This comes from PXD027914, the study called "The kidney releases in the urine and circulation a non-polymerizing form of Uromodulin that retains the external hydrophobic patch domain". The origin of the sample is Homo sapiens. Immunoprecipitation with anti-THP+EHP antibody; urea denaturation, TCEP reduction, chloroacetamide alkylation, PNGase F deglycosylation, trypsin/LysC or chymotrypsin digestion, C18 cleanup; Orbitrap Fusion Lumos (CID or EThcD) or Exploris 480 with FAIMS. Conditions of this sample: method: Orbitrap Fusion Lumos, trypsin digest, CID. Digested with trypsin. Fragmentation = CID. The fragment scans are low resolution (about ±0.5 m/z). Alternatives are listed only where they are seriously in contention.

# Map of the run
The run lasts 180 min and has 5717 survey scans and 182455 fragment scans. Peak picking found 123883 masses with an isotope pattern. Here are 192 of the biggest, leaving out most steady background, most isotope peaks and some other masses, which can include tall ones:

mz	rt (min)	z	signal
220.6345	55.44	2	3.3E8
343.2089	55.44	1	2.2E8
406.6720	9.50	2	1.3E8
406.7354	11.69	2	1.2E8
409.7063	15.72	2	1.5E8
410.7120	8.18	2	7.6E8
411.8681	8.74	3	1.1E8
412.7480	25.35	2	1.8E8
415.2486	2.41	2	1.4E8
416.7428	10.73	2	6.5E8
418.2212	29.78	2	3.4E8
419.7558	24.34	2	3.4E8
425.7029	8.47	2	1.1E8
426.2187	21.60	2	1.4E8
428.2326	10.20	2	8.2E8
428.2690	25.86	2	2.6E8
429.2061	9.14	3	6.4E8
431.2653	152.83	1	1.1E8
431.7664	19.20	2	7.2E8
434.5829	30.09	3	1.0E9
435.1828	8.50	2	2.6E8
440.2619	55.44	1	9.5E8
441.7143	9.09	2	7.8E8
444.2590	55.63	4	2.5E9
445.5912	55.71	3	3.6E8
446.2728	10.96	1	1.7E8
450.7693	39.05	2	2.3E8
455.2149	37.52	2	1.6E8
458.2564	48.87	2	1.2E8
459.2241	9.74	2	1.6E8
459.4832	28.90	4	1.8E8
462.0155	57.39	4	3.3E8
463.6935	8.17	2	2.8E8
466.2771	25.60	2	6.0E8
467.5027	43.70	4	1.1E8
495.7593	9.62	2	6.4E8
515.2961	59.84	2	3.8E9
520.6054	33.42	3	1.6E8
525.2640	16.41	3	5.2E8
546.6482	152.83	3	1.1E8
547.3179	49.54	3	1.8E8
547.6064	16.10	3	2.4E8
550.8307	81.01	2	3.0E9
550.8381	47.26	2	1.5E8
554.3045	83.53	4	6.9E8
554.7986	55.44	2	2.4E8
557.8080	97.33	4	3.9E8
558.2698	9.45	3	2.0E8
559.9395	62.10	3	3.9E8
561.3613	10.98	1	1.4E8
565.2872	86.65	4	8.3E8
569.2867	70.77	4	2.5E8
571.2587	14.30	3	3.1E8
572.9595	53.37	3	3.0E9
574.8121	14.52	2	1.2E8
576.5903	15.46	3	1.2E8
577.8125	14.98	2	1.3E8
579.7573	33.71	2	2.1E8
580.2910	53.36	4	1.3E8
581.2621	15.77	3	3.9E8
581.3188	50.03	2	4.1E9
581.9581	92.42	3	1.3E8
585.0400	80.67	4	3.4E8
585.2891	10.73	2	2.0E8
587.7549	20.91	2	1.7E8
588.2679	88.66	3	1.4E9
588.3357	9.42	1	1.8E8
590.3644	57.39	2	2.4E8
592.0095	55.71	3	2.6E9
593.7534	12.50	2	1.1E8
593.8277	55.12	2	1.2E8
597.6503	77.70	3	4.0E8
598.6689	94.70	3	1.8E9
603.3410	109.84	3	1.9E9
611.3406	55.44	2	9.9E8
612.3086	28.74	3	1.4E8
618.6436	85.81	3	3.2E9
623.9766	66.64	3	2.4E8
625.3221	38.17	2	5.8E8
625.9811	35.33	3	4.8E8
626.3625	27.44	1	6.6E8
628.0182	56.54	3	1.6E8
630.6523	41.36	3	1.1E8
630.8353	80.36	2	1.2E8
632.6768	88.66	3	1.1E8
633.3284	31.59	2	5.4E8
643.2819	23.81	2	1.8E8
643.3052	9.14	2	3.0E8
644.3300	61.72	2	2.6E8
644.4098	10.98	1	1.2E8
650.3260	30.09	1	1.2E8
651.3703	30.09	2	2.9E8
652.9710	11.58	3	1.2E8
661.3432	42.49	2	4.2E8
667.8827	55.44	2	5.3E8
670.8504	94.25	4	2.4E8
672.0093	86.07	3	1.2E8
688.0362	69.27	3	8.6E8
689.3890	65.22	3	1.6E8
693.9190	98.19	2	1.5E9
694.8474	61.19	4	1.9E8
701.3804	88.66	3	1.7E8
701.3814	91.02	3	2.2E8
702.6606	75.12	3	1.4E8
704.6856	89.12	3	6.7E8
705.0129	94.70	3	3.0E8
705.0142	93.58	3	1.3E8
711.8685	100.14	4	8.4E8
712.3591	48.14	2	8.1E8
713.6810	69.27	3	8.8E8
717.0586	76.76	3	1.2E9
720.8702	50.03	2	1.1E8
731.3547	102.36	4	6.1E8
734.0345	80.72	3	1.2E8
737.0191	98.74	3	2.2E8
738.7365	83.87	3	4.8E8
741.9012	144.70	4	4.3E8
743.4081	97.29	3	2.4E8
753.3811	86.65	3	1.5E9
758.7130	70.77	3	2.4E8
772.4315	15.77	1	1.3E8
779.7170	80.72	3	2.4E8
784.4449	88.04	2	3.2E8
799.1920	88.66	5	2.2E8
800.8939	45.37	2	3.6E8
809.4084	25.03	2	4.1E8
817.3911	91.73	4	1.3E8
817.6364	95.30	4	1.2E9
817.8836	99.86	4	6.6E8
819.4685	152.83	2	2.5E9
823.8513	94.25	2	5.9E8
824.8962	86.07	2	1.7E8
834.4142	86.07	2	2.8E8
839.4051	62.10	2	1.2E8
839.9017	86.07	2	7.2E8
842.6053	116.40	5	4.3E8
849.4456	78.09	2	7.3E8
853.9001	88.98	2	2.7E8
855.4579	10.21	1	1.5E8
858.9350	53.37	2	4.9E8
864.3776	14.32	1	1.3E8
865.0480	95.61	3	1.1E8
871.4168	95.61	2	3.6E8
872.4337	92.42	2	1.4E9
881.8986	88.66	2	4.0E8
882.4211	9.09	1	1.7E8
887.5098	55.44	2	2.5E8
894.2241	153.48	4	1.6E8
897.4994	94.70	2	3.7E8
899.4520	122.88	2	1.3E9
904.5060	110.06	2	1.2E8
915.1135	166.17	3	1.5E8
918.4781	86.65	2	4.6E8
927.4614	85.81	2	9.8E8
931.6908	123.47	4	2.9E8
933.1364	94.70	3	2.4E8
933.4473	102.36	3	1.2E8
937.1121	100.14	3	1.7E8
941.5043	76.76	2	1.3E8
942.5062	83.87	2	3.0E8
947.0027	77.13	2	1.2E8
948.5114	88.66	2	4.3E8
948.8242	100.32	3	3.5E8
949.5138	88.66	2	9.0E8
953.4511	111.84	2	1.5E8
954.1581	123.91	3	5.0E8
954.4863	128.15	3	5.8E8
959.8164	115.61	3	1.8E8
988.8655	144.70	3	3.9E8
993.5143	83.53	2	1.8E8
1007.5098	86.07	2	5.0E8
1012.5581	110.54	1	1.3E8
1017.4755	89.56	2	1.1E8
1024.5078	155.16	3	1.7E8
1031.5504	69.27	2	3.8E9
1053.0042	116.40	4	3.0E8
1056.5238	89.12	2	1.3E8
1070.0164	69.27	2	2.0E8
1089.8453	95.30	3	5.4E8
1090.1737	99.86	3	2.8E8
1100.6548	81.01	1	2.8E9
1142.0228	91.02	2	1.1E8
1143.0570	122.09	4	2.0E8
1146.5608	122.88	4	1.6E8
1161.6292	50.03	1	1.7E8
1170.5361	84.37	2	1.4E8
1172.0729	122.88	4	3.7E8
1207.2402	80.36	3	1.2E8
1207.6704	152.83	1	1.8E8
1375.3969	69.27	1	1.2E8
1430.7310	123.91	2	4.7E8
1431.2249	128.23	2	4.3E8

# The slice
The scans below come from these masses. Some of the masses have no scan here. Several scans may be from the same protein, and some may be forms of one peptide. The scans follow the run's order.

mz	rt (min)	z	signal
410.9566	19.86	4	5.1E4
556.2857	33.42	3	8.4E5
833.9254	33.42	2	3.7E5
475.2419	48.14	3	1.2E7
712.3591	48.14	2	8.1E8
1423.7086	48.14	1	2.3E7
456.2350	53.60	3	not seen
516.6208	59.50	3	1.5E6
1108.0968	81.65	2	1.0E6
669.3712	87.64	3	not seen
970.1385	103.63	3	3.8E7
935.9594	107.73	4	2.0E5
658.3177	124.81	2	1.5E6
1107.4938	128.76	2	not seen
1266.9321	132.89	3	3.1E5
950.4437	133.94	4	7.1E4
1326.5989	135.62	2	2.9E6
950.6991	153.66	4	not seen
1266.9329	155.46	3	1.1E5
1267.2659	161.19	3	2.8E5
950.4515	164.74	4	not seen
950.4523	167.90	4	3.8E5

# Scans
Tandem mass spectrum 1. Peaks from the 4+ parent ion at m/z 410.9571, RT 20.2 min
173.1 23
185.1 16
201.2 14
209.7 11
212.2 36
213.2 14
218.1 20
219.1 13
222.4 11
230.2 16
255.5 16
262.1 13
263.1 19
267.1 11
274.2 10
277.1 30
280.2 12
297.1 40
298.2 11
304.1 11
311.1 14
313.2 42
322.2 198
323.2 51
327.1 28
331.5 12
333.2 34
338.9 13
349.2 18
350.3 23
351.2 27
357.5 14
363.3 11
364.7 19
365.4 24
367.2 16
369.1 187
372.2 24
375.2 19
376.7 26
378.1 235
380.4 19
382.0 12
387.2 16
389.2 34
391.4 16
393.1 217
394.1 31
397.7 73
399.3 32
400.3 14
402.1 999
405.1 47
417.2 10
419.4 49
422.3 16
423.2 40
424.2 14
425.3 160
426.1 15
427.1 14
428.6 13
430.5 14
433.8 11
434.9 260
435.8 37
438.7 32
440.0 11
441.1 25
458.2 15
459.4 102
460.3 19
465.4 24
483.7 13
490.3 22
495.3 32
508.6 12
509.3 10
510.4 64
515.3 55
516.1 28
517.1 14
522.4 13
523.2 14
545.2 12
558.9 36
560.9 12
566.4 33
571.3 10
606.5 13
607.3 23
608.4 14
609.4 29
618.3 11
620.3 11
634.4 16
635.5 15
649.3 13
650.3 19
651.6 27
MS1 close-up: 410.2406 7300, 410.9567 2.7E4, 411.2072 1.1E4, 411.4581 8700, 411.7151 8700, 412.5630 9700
Best hit: TKPREEQFN[Deamidated]STFR - fairly high, 85% or TKPREEQ[Deamidated]FNSTFR - very low, 15%
Too few site-determining ions to place the modification firmly.
Annotated peaks, assuming the first:
322.2,y2
423.2,y3
424.2,y3 isotope
510.4,y4

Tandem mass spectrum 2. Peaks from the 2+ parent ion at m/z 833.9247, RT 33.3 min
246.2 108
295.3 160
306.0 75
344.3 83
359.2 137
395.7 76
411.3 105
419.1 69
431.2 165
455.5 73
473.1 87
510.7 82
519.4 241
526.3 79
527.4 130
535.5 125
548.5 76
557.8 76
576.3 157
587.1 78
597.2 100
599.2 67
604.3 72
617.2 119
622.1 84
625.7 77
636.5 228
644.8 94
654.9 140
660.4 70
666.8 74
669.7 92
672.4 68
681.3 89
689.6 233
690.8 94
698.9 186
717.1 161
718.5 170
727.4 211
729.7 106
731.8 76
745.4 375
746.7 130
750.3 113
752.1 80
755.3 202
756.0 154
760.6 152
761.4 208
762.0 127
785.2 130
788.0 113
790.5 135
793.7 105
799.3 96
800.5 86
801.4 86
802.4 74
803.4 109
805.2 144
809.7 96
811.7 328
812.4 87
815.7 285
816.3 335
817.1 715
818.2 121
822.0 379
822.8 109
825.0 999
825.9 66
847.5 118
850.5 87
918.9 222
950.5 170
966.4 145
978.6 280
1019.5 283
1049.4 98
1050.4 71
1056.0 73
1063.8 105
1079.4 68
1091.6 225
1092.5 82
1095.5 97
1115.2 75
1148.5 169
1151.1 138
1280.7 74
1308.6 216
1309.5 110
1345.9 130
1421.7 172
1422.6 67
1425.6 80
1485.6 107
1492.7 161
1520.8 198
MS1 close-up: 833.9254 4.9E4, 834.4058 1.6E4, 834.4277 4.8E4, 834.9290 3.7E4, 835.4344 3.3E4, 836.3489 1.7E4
Best hit: SRSTSESTAALGC[Carbamidomethyl]LVK - high, 99%
Annotated peaks:
246.2,y2
359.2,y3
519.4,y4 or b5
576.3,y5
672.4,y6-NH3
689.6,y6
718.5,b7-NH3
760.6,y7
790.5,y15 2+
825.0,precursor-H2O 2+
978.6,b10
1019.5,y10
1091.6,b11
1092.5,b11 isotope
1148.5,b12 or y11
1280.7,a13
1308.6,b13
1309.5,b13 isotope
1421.7,b14
1422.6,b14 isotope
1520.8,b15

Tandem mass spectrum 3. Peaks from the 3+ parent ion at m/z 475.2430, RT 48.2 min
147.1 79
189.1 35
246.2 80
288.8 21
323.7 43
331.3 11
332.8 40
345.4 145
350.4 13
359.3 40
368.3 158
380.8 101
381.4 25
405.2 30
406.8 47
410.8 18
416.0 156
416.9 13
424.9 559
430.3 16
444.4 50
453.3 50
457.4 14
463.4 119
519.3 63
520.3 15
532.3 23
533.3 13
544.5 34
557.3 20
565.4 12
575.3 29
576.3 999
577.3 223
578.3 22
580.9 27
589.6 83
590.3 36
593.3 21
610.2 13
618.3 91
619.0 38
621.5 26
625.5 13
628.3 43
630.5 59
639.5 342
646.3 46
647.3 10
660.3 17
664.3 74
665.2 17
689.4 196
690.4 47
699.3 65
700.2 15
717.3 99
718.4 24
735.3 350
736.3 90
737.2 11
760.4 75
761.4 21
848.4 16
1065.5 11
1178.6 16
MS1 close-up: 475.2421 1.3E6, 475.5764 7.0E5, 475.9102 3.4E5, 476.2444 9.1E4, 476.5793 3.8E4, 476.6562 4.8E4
Against scan 2, the neutral mass is about 243.13 Da lighter. The peaks in common include scan 2's y2, y3, y5, y6 and y7. Shifted by that mass: scan 2's b10 to 735.3 (b8 here), b11 to 848.4 (b9 here), b13 to 1065.5 (b11 here), b14 to 1178.6 (b12 here).
Best hit: STSESTAALGC[Carbamidomethyl]LVK - high, 99%
Annotated peaks:
147.1,y1
189.1,b2
246.2,y2
288.8,y5 2+
323.7,b7-H2O 2+
332.8,b7 2+
345.4,y6 2+
359.3,y3
368.3,b8 2+
380.8,y7 2+
405.2,b4
416.0,b9-H2O 2+ or y8 2+
424.9,b9 2+
444.4,b10-H2O 2+
453.3,b10 2+
519.3,y4
520.3,y4 isotope
576.3,y5
577.3,y5 isotope
580.9,b12-H2O 2+
589.6,b12 2+
593.3,b6
618.3,y12 2+
630.5,b13-H2O 2+
639.5,b13 2+
646.3,b7-H2O
647.3,b7-H2O isotope
664.3,b7
665.2,b7 isotope
689.4,y6
690.4,y6 isotope
717.3,b8-H2O
718.4,b8-H2O isotope
735.3,b8
736.3,b8 isotope
760.4,y7
761.4,y7 isotope
848.4,b9
1065.5,b11
1178.6,b12

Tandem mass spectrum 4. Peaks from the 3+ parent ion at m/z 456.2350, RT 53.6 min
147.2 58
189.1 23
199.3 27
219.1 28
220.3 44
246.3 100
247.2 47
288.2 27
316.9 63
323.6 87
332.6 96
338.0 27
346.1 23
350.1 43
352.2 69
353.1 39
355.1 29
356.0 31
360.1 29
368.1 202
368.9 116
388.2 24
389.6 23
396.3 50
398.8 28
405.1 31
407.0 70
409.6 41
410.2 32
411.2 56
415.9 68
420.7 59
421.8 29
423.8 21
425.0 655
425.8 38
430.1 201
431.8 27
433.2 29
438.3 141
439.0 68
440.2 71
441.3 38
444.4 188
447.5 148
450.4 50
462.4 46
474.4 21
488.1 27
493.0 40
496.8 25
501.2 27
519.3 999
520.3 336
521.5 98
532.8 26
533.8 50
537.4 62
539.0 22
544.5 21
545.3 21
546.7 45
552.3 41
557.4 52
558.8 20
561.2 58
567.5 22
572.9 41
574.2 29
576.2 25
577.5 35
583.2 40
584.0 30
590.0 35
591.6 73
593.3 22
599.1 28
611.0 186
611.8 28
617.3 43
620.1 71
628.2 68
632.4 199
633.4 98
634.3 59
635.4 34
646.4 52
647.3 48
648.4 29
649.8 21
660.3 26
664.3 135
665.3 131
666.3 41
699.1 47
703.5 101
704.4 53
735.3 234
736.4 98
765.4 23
Relative to scan 3, the neutral mass is about 57.02 Da lighter. Recurring here: that scan's b6, b7, b7 2+, b8, b8 2+, b9 2+, y1 and y2. Shifted by that mass, divided by the ion's charge: that scan's b13 2+ to 611.0, y4 to 462.4, y5 to 519.3, y6 to 632.4, y7 to 703.5.
Best hit: STSESTAALGCLVK - high, 99%
Annotated peaks:
147.2,y1
189.1,b2
246.3,y2
323.6,b7-H2O 2+
332.6,b7 2+
368.1,b8 2+
425.0,b9 2+
438.3,y9 2+
444.4,b10-H2O 2+
462.4,y4
519.3,y5
520.3,y5 isotope
593.3,b6
611.0,b13 2+
632.4,y6
633.4,y6 isotope
664.3,b7
703.5,y7
704.4,y7 isotope
735.3,b8
736.4,b8 isotope

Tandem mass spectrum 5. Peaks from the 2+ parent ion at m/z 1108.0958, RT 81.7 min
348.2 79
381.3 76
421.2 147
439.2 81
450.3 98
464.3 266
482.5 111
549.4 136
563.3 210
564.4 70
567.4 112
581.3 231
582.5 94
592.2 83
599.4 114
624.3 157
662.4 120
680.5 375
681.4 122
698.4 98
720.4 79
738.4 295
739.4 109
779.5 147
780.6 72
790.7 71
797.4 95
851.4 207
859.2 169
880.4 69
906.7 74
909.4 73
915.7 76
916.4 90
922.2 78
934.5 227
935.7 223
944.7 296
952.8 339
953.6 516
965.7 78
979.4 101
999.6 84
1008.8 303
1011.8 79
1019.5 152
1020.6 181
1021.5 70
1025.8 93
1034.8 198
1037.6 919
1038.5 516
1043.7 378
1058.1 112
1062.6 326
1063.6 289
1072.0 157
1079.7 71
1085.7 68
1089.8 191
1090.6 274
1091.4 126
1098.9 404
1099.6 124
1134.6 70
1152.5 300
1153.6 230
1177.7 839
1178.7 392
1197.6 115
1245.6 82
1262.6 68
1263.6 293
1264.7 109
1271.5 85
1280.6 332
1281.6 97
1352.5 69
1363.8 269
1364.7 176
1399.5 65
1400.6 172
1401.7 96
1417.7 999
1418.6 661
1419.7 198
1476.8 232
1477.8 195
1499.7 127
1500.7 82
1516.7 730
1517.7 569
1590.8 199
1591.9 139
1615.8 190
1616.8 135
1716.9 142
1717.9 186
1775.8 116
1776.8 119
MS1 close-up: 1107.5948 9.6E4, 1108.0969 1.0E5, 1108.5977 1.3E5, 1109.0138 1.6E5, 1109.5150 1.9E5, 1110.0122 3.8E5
Best hit: VVSVLTVVHQ[Deamidated]DWLNGKEYK - medium, 70% or VVSVLTVVHQDWLNGKEYK selected as M+1 - very low, 20%
The 1 Da shift has two readings: isotope or deamidation.
Annotated peaks, assuming the first:
439.2,y3
567.4,y4
581.3,b6-H2O
582.5,b6-H2O isotope
599.4,b6
624.3,y5
680.5,b7-H2O
681.4,b7-H2O isotope
698.4,b7
720.4,y6-H2O
738.4,y6
739.4,y6 isotope
779.5,b8-H2O
780.6,b8-H2O isotope
797.4,b8
851.4,y7
934.5,b9
953.6,b17 2+
965.7,y16 2+
1008.8,y17 2+
1019.5,y8-H2O
1037.6,y8
1038.5,y8 isotope
1098.9,precursor-H2O 2+
1134.6,y9-H2O
1152.5,y9
1153.6,y9 isotope
1263.6,y10-H2O
1264.7,y10-H2O isotope
1281.6,y10
1400.6,y11-H2O
1401.7,y11-H2O isotope
1418.6,y11
1419.7,y11 isotope
1499.7,y12-H2O
1517.7,y12
1616.8,y13
1717.9,y14

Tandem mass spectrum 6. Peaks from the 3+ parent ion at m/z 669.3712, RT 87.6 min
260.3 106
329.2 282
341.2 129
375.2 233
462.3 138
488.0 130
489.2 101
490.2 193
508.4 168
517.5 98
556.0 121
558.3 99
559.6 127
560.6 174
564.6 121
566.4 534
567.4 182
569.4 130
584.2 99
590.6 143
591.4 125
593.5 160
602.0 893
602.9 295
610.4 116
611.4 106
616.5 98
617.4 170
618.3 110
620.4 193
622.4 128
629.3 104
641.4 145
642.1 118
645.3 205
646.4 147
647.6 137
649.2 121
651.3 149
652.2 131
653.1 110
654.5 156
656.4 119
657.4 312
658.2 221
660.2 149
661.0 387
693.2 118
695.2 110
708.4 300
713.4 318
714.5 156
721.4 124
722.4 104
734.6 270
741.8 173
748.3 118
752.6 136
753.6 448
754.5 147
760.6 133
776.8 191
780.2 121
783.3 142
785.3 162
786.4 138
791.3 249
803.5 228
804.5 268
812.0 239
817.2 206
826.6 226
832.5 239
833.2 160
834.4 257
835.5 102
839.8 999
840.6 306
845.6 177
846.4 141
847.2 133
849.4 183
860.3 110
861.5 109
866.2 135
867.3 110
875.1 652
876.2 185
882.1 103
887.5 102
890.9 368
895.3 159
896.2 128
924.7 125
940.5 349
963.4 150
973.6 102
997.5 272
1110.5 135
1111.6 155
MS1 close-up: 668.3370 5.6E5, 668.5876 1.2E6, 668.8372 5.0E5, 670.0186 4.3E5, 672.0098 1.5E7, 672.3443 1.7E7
Best hit: C[Carbamidomethyl]PAPPVAGPSVFLFPPKPK - high, 99%
Annotated peaks:
329.2,b3
517.5,b11 2+
566.4,y5
567.4,y5 isotope
622.4,b6
657.4,y12 2+
693.2,y13 2+ or b7
713.4,y6
714.5,y6 isotope
826.6,y7
839.8,y16 2+
875.1,y17 2+
882.1,b17 2+
973.6,y8

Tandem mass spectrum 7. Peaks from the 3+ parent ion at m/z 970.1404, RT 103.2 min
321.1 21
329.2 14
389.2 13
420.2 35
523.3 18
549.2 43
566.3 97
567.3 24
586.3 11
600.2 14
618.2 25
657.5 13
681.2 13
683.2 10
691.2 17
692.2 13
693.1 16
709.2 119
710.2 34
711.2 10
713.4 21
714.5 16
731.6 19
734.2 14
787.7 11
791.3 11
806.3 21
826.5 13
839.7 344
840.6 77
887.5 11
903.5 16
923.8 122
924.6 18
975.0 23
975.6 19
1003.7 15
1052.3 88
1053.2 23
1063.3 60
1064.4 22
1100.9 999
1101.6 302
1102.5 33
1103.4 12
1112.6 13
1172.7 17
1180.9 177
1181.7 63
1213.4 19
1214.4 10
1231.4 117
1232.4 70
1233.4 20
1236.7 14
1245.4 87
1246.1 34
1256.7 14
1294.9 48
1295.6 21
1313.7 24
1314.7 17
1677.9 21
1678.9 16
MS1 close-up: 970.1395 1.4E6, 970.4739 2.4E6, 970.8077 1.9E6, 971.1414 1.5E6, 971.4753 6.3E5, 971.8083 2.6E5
Against scan 6, this peptide measures about 902.31 Da heavier. Recurring here: that scan's y5, y6 and y16 2+. Moved by the same mass: scan 6's b3 to 1231.4 (b10 here).
Best hit: C[Carbamidomethyl]C[Carbamidomethyl]VEC[Carbamidomethyl]PPC[Carbamidomethyl]PAPPVAGPSVFLFPPKPK - high, 99%
Annotated peaks:
321.1,b2
420.2,b3
549.2,b4
566.3,y5
567.3,y5 isotope
709.2,b5
710.2,b5 isotope
713.4,y6
806.3,b6
839.7,y16 2+
923.8,y18 2+
1052.3,y20 2+
1063.3,b8
1064.4,b8 isotope
1100.9,y21 2+
1180.9,y22 2+
1231.4,b10
1232.4,b10 isotope
1245.4,y23 2+
1294.9,y24 2+
1313.7,y12
1314.7,y12 isotope
1677.9,y16
1678.9,y16 isotope

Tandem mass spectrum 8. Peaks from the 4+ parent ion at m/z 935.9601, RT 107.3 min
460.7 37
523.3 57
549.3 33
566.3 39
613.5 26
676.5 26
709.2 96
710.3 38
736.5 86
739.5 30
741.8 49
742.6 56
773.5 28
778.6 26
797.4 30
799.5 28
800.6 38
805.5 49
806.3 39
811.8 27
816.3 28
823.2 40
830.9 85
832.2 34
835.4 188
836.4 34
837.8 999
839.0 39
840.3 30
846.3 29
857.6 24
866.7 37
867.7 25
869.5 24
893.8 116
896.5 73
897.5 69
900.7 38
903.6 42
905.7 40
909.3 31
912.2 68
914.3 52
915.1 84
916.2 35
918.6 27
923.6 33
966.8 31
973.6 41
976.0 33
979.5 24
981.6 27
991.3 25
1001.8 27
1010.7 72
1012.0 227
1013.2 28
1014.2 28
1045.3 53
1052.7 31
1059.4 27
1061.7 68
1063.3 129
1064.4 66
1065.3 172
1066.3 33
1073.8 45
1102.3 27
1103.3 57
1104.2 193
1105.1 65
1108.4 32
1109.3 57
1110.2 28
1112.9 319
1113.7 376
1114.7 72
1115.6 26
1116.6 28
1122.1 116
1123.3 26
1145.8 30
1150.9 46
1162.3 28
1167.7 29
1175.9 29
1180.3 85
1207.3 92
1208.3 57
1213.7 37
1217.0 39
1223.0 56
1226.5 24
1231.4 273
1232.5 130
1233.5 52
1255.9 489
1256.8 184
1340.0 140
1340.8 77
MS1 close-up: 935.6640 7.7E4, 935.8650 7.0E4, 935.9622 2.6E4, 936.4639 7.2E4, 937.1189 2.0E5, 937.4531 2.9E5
Relative to scan 7, this peptide measures about 832.41 Da heavier. Shared peaks include that scan's b4, b5, b8 and b10. Shifted by that mass, divided by the ion's charge: scan 7's y16 2+ to 1255.9 (y23 2+ here), y18 2+ to 1340.0 (y25 2+ here).
Best hit: C[Carbamidomethyl]C[Carbamidomethyl]VEC[Carbamidomethyl]PPC[Carbamidomethyl]PAPPVAGPSVFLFPPKPKDTLM[Oxidation]ISR - fairly high, 90%
Annotated peaks:
549.3,b4
709.2,b5
710.3,b5 isotope
736.5,y6
837.8,y23 3+
893.8,y25 3+
979.5,y8
1012.0,y28 3+
1063.3,b8
1064.4,b8 isotope
1207.3,y22 2+
1231.4,b10
1232.5,b10 isotope
1255.9,y23 2+
1340.0,y25 2+

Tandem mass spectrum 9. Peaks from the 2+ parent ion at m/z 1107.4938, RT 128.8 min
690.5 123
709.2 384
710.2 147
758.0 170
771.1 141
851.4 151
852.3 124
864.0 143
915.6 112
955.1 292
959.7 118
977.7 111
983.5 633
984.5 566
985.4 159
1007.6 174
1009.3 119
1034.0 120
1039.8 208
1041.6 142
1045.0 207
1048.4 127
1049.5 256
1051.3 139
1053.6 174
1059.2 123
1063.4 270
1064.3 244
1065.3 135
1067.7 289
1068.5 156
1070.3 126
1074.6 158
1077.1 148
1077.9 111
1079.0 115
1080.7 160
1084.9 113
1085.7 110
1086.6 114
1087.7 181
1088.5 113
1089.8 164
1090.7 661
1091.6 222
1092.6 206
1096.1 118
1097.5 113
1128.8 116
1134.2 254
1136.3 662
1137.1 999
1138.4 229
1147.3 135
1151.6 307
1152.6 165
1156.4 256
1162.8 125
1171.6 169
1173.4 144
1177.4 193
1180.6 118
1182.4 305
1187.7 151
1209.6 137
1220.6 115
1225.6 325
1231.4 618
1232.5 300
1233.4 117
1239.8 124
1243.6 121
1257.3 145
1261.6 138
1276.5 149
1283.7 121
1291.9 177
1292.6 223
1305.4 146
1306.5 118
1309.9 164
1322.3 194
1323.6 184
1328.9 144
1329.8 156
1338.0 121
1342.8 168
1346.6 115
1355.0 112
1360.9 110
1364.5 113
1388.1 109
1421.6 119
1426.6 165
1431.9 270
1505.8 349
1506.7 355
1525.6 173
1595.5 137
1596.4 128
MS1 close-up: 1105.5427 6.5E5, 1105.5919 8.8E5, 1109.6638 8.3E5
Best hit: unknown

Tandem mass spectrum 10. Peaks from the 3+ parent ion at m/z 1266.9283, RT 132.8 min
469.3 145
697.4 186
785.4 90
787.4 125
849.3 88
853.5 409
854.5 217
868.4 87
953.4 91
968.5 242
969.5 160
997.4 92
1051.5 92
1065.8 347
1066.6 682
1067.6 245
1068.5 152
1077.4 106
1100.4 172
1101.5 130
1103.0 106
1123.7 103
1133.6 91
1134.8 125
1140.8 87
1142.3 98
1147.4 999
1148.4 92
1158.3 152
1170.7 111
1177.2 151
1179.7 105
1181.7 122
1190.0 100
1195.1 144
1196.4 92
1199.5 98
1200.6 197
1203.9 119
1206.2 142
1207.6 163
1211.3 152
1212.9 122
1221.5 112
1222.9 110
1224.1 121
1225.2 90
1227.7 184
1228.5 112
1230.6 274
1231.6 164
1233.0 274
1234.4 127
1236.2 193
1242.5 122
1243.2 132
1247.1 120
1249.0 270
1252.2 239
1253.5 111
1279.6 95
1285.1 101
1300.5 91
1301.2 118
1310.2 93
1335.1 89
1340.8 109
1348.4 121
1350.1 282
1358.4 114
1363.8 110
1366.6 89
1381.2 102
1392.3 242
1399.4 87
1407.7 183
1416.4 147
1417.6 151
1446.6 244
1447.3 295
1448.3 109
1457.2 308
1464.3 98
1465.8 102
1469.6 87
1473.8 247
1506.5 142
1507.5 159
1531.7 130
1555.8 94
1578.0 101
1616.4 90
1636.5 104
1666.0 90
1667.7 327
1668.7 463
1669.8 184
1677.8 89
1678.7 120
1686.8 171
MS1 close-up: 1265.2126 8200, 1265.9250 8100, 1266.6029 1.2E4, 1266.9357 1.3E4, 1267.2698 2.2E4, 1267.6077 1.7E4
Best hit: TPEVTC[Carbamidomethyl]VVVDVSHEDPEVQFN[Deamidated]WYVDGVEVHNAK - medium, 70% or TPEVTC[Carbamidomethyl]VVVDVSHEDPEVQ[Deamidated]FNWYVDGVEVHNAK - very low, 15%
Too few site-determining ions to place the modification firmly.
Annotated peaks, assuming the first:
469.3,y4
697.4,y6
787.4,b7
853.5,y8
854.5,y8 isotope
868.4,b8-H2O
953.4,y16 2+
968.5,y9
969.5,y9 isotope
1066.6,y18 2+
1067.6,y10
1068.5,y10 isotope
1134.8,b20 2+
1199.5,b11
1230.6,y11
1231.6,y11 isotope
1285.1,b22 2+
1350.1,y23 2+
1366.6,b23 2+
1416.4,b24 2+
1457.2,y25 2+
1473.8,b25 2+
1531.7,y13
1616.4,b28 2+
1636.5,y28 2+
1666.0,b29 2+
1667.7,b15
1678.7,y14
1686.8,y29 2+

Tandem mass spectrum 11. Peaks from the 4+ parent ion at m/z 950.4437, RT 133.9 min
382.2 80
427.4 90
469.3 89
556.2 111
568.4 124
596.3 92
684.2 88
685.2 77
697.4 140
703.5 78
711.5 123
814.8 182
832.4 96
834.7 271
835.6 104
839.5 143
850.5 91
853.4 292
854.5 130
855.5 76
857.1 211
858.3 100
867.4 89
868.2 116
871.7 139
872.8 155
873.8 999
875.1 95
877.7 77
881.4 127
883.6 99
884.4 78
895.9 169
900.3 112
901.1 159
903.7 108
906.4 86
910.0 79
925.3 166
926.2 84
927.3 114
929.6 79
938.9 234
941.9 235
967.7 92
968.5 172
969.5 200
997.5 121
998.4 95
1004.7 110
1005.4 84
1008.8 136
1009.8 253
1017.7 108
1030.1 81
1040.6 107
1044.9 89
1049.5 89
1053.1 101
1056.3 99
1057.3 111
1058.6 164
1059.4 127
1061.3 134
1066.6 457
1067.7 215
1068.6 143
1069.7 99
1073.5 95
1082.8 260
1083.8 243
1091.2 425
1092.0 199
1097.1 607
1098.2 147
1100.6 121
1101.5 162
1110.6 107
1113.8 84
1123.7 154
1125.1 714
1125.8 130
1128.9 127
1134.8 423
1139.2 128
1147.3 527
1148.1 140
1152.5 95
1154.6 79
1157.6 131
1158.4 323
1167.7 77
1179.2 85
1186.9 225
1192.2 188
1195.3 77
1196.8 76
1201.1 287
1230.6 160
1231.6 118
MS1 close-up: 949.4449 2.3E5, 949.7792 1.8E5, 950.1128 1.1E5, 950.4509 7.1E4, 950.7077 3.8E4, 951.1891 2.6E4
Best hit: TPEVTC[Carbamidomethyl]VVVDVSHEDPEVQ[Deamidated]FNWYVDGVEVHNAK - low, 50% or TPEVTC[Carbamidomethyl]VVVDVSHEDPEVQFN[Deamidated]WYVDGVEVHNAK - very low, 10%
Too few site-determining ions to place the modification firmly.
Annotated peaks, assuming the first:
427.4,b4 or y8 2+
469.3,y4
568.4,y5
697.4,y6
853.4,y8
854.5,y8 isotope
873.8,b16-H2O 2+
968.5,y9
1066.6,y18 2+
1091.2,y28 3+
1100.6,b10
1125.1,y29 3+
1134.8,b20 2+
1192.2,b21 2+
1230.6,y11
1231.6,y11 isotope

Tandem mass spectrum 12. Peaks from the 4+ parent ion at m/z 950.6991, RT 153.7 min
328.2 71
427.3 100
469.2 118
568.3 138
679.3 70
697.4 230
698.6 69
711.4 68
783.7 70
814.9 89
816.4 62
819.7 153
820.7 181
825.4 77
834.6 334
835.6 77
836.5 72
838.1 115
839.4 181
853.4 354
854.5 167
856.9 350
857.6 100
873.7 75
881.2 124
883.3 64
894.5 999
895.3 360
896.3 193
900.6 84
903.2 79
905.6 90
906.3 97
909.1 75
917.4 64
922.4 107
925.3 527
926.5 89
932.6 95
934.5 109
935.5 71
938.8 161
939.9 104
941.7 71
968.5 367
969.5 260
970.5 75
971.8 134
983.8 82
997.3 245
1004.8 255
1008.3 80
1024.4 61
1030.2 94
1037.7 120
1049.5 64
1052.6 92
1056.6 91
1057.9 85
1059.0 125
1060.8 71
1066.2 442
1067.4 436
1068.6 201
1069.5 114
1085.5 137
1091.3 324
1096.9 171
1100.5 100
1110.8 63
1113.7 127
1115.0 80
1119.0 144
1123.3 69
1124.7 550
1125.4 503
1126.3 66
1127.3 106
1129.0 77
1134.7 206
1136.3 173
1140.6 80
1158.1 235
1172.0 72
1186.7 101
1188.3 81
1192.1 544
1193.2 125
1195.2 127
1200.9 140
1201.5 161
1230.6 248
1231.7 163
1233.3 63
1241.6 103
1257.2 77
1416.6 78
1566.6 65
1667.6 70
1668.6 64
Best hit: TPEVTC[Carbamidomethyl]VVVDVSHEDPEVQFN[Deamidated]WYVDGVEVHNAK selected as M+1 - medium, 65% or TPEVTC[Carbamidomethyl]VVVDVSHEDPEVQ[Deamidated]FNWYVDGVEVHNAK selected as M+1 - very low, 25%
Annotated peaks, assuming the first:
328.2,b3
427.3,y8 2+ or b4
469.2,y4
568.3,y5
679.3,y6-H2O
697.4,y6
711.4,y18 3+
834.6,b15 2+
853.4,y8
854.5,y8 isotope
900.6,y23 3+
968.5,y9
969.5,y9 isotope
997.3,b18 2+
1004.8,y26 3+
1049.5,y10-H2O
1066.2,y18 2+
1091.3,y28 3+
1100.5,b10
1115.0,y19-H2O 2+
1134.7,b20 2+
1158.1,y30 3+
1192.1,b21 2+
1200.9,y31 3+
1230.6,y11
1231.7,y11 isotope
1233.3,y32 3+
1257.2,y21 2+
1416.6,y12
1667.6,b15
1668.6,b15 isotope

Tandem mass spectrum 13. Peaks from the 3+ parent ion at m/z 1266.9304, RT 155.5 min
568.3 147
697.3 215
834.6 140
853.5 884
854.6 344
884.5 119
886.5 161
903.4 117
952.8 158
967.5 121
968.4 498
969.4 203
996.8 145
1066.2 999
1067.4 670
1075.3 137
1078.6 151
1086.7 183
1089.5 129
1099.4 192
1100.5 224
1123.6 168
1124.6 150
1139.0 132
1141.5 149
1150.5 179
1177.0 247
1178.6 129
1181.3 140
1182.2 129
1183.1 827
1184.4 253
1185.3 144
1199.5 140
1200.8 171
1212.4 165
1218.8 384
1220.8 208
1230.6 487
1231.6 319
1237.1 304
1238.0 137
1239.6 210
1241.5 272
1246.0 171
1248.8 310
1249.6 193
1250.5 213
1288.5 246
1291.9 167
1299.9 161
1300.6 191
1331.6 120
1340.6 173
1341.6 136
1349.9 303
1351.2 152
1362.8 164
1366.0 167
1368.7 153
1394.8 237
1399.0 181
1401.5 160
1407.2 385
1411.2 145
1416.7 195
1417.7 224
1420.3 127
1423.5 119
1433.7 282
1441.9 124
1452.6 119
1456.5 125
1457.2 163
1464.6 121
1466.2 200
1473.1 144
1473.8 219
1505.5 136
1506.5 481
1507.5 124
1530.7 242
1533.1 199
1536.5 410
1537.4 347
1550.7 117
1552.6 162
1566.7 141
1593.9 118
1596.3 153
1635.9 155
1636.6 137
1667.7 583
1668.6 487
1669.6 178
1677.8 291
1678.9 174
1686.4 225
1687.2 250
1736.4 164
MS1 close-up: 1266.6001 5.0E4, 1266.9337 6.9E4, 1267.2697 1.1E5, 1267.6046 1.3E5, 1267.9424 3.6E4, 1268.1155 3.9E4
Best hit: TPEVTC[Carbamidomethyl]VVVDVSHEDPEVQFNWYVDGVEVHNAK selected as M+1 - fairly high, 90%
Annotated peaks:
568.3,y5
697.3,y6
853.5,y8
854.6,y8 isotope
903.4,y15 2+
952.8,y16 2+
967.5,b9-H2O
968.4,y9
969.4,y9 isotope
996.8,b18 2+
1066.2,y18 2+
1100.5,b10
1123.6,y19 2+
1199.5,b11
1230.6,y11
1231.6,y11 isotope
1349.9,y23 2+
1366.0,b23 2+
1407.2,y24 2+
1416.7,y12
1473.1,b25 2+
1506.5,y26 2+
1530.7,y13
1635.9,y28 2+
1667.7,b15
1668.6,b15 isotope
1677.8,y14
1678.9,y14 isotope
1686.4,y29 2+

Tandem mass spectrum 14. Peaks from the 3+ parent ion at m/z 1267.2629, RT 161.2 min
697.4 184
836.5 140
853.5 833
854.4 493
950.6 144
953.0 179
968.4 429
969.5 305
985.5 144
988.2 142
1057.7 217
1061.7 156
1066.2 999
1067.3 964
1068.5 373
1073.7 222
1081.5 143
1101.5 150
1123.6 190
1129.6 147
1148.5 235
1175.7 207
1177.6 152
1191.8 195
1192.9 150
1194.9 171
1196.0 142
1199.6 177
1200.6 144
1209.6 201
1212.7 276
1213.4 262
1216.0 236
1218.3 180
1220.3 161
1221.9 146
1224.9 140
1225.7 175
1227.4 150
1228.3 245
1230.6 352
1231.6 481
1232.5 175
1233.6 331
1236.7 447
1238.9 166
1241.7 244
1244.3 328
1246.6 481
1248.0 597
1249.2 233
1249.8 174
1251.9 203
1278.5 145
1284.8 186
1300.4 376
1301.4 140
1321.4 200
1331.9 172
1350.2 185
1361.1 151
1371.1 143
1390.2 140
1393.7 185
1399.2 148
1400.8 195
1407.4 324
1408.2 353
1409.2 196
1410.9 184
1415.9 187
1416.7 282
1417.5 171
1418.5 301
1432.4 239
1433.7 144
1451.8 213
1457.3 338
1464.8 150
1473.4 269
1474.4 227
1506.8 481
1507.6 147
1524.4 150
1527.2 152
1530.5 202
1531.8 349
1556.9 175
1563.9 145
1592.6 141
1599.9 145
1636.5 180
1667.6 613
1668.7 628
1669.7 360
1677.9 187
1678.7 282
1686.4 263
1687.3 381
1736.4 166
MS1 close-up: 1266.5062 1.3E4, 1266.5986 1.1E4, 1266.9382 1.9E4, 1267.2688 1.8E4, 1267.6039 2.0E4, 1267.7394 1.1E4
Best hit: TPEVTC[Carbamidomethyl]VVVDVSHEDPEVQFN[Deamidated]WYVDGVEVHNAK selected as M+1 - low, 60% or TPEVTC[Carbamidomethyl]VVVDVSHEDPEVQ[Deamidated]FNWYVDGVEVHNAK selected as M+1 - very low, 25%
Annotated peaks, assuming the first:
697.4,y6
853.5,y8
854.4,y8 isotope
968.4,y9
969.5,y9 isotope
985.5,b9
1066.2,y18 2+
1199.6,b11
1200.6,b11 isotope
1230.6,y11
1233.6,y32 3+
1300.4,y22 2+
1350.2,y23 2+
1407.4,y24 2+ or b24-H2O 2+
1416.7,y12
1417.5,y12 isotope
1457.3,y25 2+
1506.8,y26 2+
1531.8,y13
1636.5,y28 2+
1667.6,b15
1668.7,b15 isotope
1678.7,y14
1736.4,y30 2+

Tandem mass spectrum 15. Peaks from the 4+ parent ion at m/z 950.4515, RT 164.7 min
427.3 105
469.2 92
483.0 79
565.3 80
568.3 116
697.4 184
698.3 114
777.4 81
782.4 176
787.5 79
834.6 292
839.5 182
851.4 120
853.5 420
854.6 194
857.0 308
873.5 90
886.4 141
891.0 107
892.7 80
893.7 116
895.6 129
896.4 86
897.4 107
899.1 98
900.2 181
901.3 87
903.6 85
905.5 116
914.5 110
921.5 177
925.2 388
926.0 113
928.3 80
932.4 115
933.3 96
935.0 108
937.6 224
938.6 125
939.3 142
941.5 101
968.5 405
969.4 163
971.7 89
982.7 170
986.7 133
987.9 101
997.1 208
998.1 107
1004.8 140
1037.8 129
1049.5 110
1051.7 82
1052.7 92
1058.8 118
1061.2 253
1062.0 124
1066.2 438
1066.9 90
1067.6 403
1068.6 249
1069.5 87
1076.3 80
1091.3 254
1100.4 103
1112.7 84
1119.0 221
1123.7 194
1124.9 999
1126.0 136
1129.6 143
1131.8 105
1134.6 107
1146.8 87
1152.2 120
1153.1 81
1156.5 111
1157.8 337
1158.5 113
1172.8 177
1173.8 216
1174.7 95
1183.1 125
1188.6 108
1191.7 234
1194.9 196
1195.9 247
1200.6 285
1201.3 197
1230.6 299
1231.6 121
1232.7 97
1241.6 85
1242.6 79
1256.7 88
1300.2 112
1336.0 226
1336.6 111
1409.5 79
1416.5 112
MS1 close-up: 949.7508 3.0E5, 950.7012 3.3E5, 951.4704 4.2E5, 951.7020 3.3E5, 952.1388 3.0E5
Best hit: TPEVTC[Carbamidomethyl]VVVDVSHEDPEVQFNWYVDGVEVHNAK selected as M+1 - fairly high, 85%
Annotated peaks:
427.3,b4
469.2,y4
568.3,y5
697.4,y6
787.5,b7
834.6,b15 2+
853.5,y8
854.6,y8 isotope
886.4,b8
968.5,y9
969.4,y9 isotope
997.1,b18 2+
1061.2,b19 2+
1066.2,y18 2+
1067.6,y10
1068.6,y10 isotope
1100.4,b10
1123.7,y19 2+
1124.9,y29 3+
1134.6,b20 2+
1157.8,y30 3+
1191.7,b21 2+
1230.6,y11
1231.6,y11 isotope
1256.7,y21 2+
1300.2,y22 2+

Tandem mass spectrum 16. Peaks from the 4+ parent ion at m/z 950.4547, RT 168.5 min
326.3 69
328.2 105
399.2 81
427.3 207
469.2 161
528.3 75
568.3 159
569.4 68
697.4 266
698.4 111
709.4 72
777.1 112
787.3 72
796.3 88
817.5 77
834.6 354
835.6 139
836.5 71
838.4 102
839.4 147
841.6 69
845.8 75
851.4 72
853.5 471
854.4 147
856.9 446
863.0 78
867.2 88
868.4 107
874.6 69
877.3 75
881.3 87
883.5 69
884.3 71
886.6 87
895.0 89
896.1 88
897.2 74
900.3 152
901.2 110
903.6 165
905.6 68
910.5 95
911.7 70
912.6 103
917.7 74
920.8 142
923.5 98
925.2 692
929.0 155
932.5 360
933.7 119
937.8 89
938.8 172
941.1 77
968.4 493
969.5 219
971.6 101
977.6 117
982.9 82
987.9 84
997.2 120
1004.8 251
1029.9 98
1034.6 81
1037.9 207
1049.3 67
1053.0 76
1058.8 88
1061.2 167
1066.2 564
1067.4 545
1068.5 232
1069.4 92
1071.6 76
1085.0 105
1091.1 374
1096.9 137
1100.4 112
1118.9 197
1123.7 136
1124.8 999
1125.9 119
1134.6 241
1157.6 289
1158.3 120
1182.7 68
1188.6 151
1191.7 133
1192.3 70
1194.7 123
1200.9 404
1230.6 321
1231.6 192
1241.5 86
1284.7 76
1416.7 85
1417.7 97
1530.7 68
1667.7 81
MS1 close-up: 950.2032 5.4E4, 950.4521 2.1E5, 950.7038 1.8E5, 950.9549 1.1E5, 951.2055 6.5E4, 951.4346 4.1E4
Best hit: TPEVTC[Carbamidomethyl]VVVDVSHEDPEVQFNWYVDGVEVHNAK selected as M+1 - low, 60%
Annotated peaks:
328.2,b3
399.2,a4 or y7 2+
427.3,b4 or y8 2+
469.2,y4
528.3,b5
568.3,y5
569.4,y5 isotope
697.4,y6
698.4,y6 isotope
777.1,b14 2+
787.3,b7
796.3,y7
834.6,b15 2+
839.4,y14 2+
853.5,y8
854.4,y8 isotope
867.2,y22 3+
868.4,b8-H2O
900.3,y23 3+
903.6,y15 2+
968.4,y9
969.5,y9 isotope
971.6,y25 3+
987.9,b18-H2O 2+
997.2,b18 2+
1061.2,b19 2+
1066.2,y18 2+
1091.1,y28 3+
1100.4,b10
1123.7,y19 2+
1124.8,y29 3+
1134.6,b20 2+
1191.7,b21 2+
1200.9,y31 3+
1230.6,y11
1231.6,y11 isotope
1284.7,b22 2+
1416.7,y12
1530.7,y13
1667.7,b15

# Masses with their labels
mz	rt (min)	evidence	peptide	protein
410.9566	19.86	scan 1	TKPREEQFN[Deamidated]STFR (site uncertain)	IGHG2
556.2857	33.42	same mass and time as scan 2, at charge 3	SRSTSESTAALGC[Carbamidomethyl]LVK	IGHG2 (or a close relative)
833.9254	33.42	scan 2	SRSTSESTAALGC[Carbamidomethyl]LVK	IGHG2 (or a close relative)
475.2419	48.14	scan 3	STSESTAALGC[Carbamidomethyl]LVK	IGHG2 (or a close relative)
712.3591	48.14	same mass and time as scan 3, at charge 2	STSESTAALGC[Carbamidomethyl]LVK	IGHG2 (or a close relative)
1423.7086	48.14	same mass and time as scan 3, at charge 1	STSESTAALGC[Carbamidomethyl]LVK	IGHG2 (or a close relative)
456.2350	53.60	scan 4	STSESTAALGCLVK	IGHG2 (or a close relative)
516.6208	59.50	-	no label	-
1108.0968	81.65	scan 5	VVSVLTVVHQ[Deamidated]DWLNGKEYK (uncertain)	IGHG2
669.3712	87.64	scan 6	C[Carbamidomethyl]PAPPVAGPSVFLFPPKPK	IGHG2
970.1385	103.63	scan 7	C[Carbamidomethyl]C[Carbamidomethyl]VEC[Carbamidomethyl]PPC[Carbamidomethyl]PAPPVAGPSVFLFPPKPK	IGHG2
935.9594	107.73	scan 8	C[Carbamidomethyl]C[Carbamidomethyl]VEC[Carbamidomethyl]PPC[Carbamidomethyl]PAPPVAGPSVFLFPPKPKDTLM[Oxidation]ISR	IGHG2
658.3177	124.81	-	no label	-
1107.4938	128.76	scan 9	no label	-
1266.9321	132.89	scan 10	TPEVTC[Carbamidomethyl]VVVDVSHEDPEVQFN[Deamidated]WYVDGVEVHNAK (site uncertain)	IGHG2
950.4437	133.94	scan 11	TPEVTC[Carbamidomethyl]VVVDVSHEDPEVQ[Deamidated]FNWYVDGVEVHNAK (uncertain)	IGHG2, if the peptide is right
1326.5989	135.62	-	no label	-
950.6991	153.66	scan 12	TPEVTC[Carbamidomethyl]VVVDVSHEDPEVQFN[Deamidated]WYVDGVEVHNAK selected as M+1 (uncertain)	IGHG2
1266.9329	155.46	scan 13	TPEVTC[Carbamidomethyl]VVVDVSHEDPEVQFNWYVDGVEVHNAK selected as M+1	IGHG2
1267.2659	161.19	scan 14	TPEVTC[Carbamidomethyl]VVVDVSHEDPEVQFN[Deamidated]WYVDGVEVHNAK selected as M+1 (uncertain)	IGHG2
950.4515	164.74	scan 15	TPEVTC[Carbamidomethyl]VVVDVSHEDPEVQFNWYVDGVEVHNAK selected as M+1	IGHG2
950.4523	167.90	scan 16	TPEVTC[Carbamidomethyl]VVVDVSHEDPEVQFNWYVDGVEVHNAK selected as M+1 (uncertain)	IGHG2, if the peptide is right

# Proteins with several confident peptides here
- Scans 1, 2, 3, 4, 5, 6, 7, 8, 10, 12, 13, 14 and 15: 8 peptides of Immunoglobulin heavy constant gamma 2 (IGHG2, P01859). These scans cover residues 15-30 and 102-199 of its 395 residues. 2 of the peptides could also come from a close relative. Scans 11 and 16 may belong here too.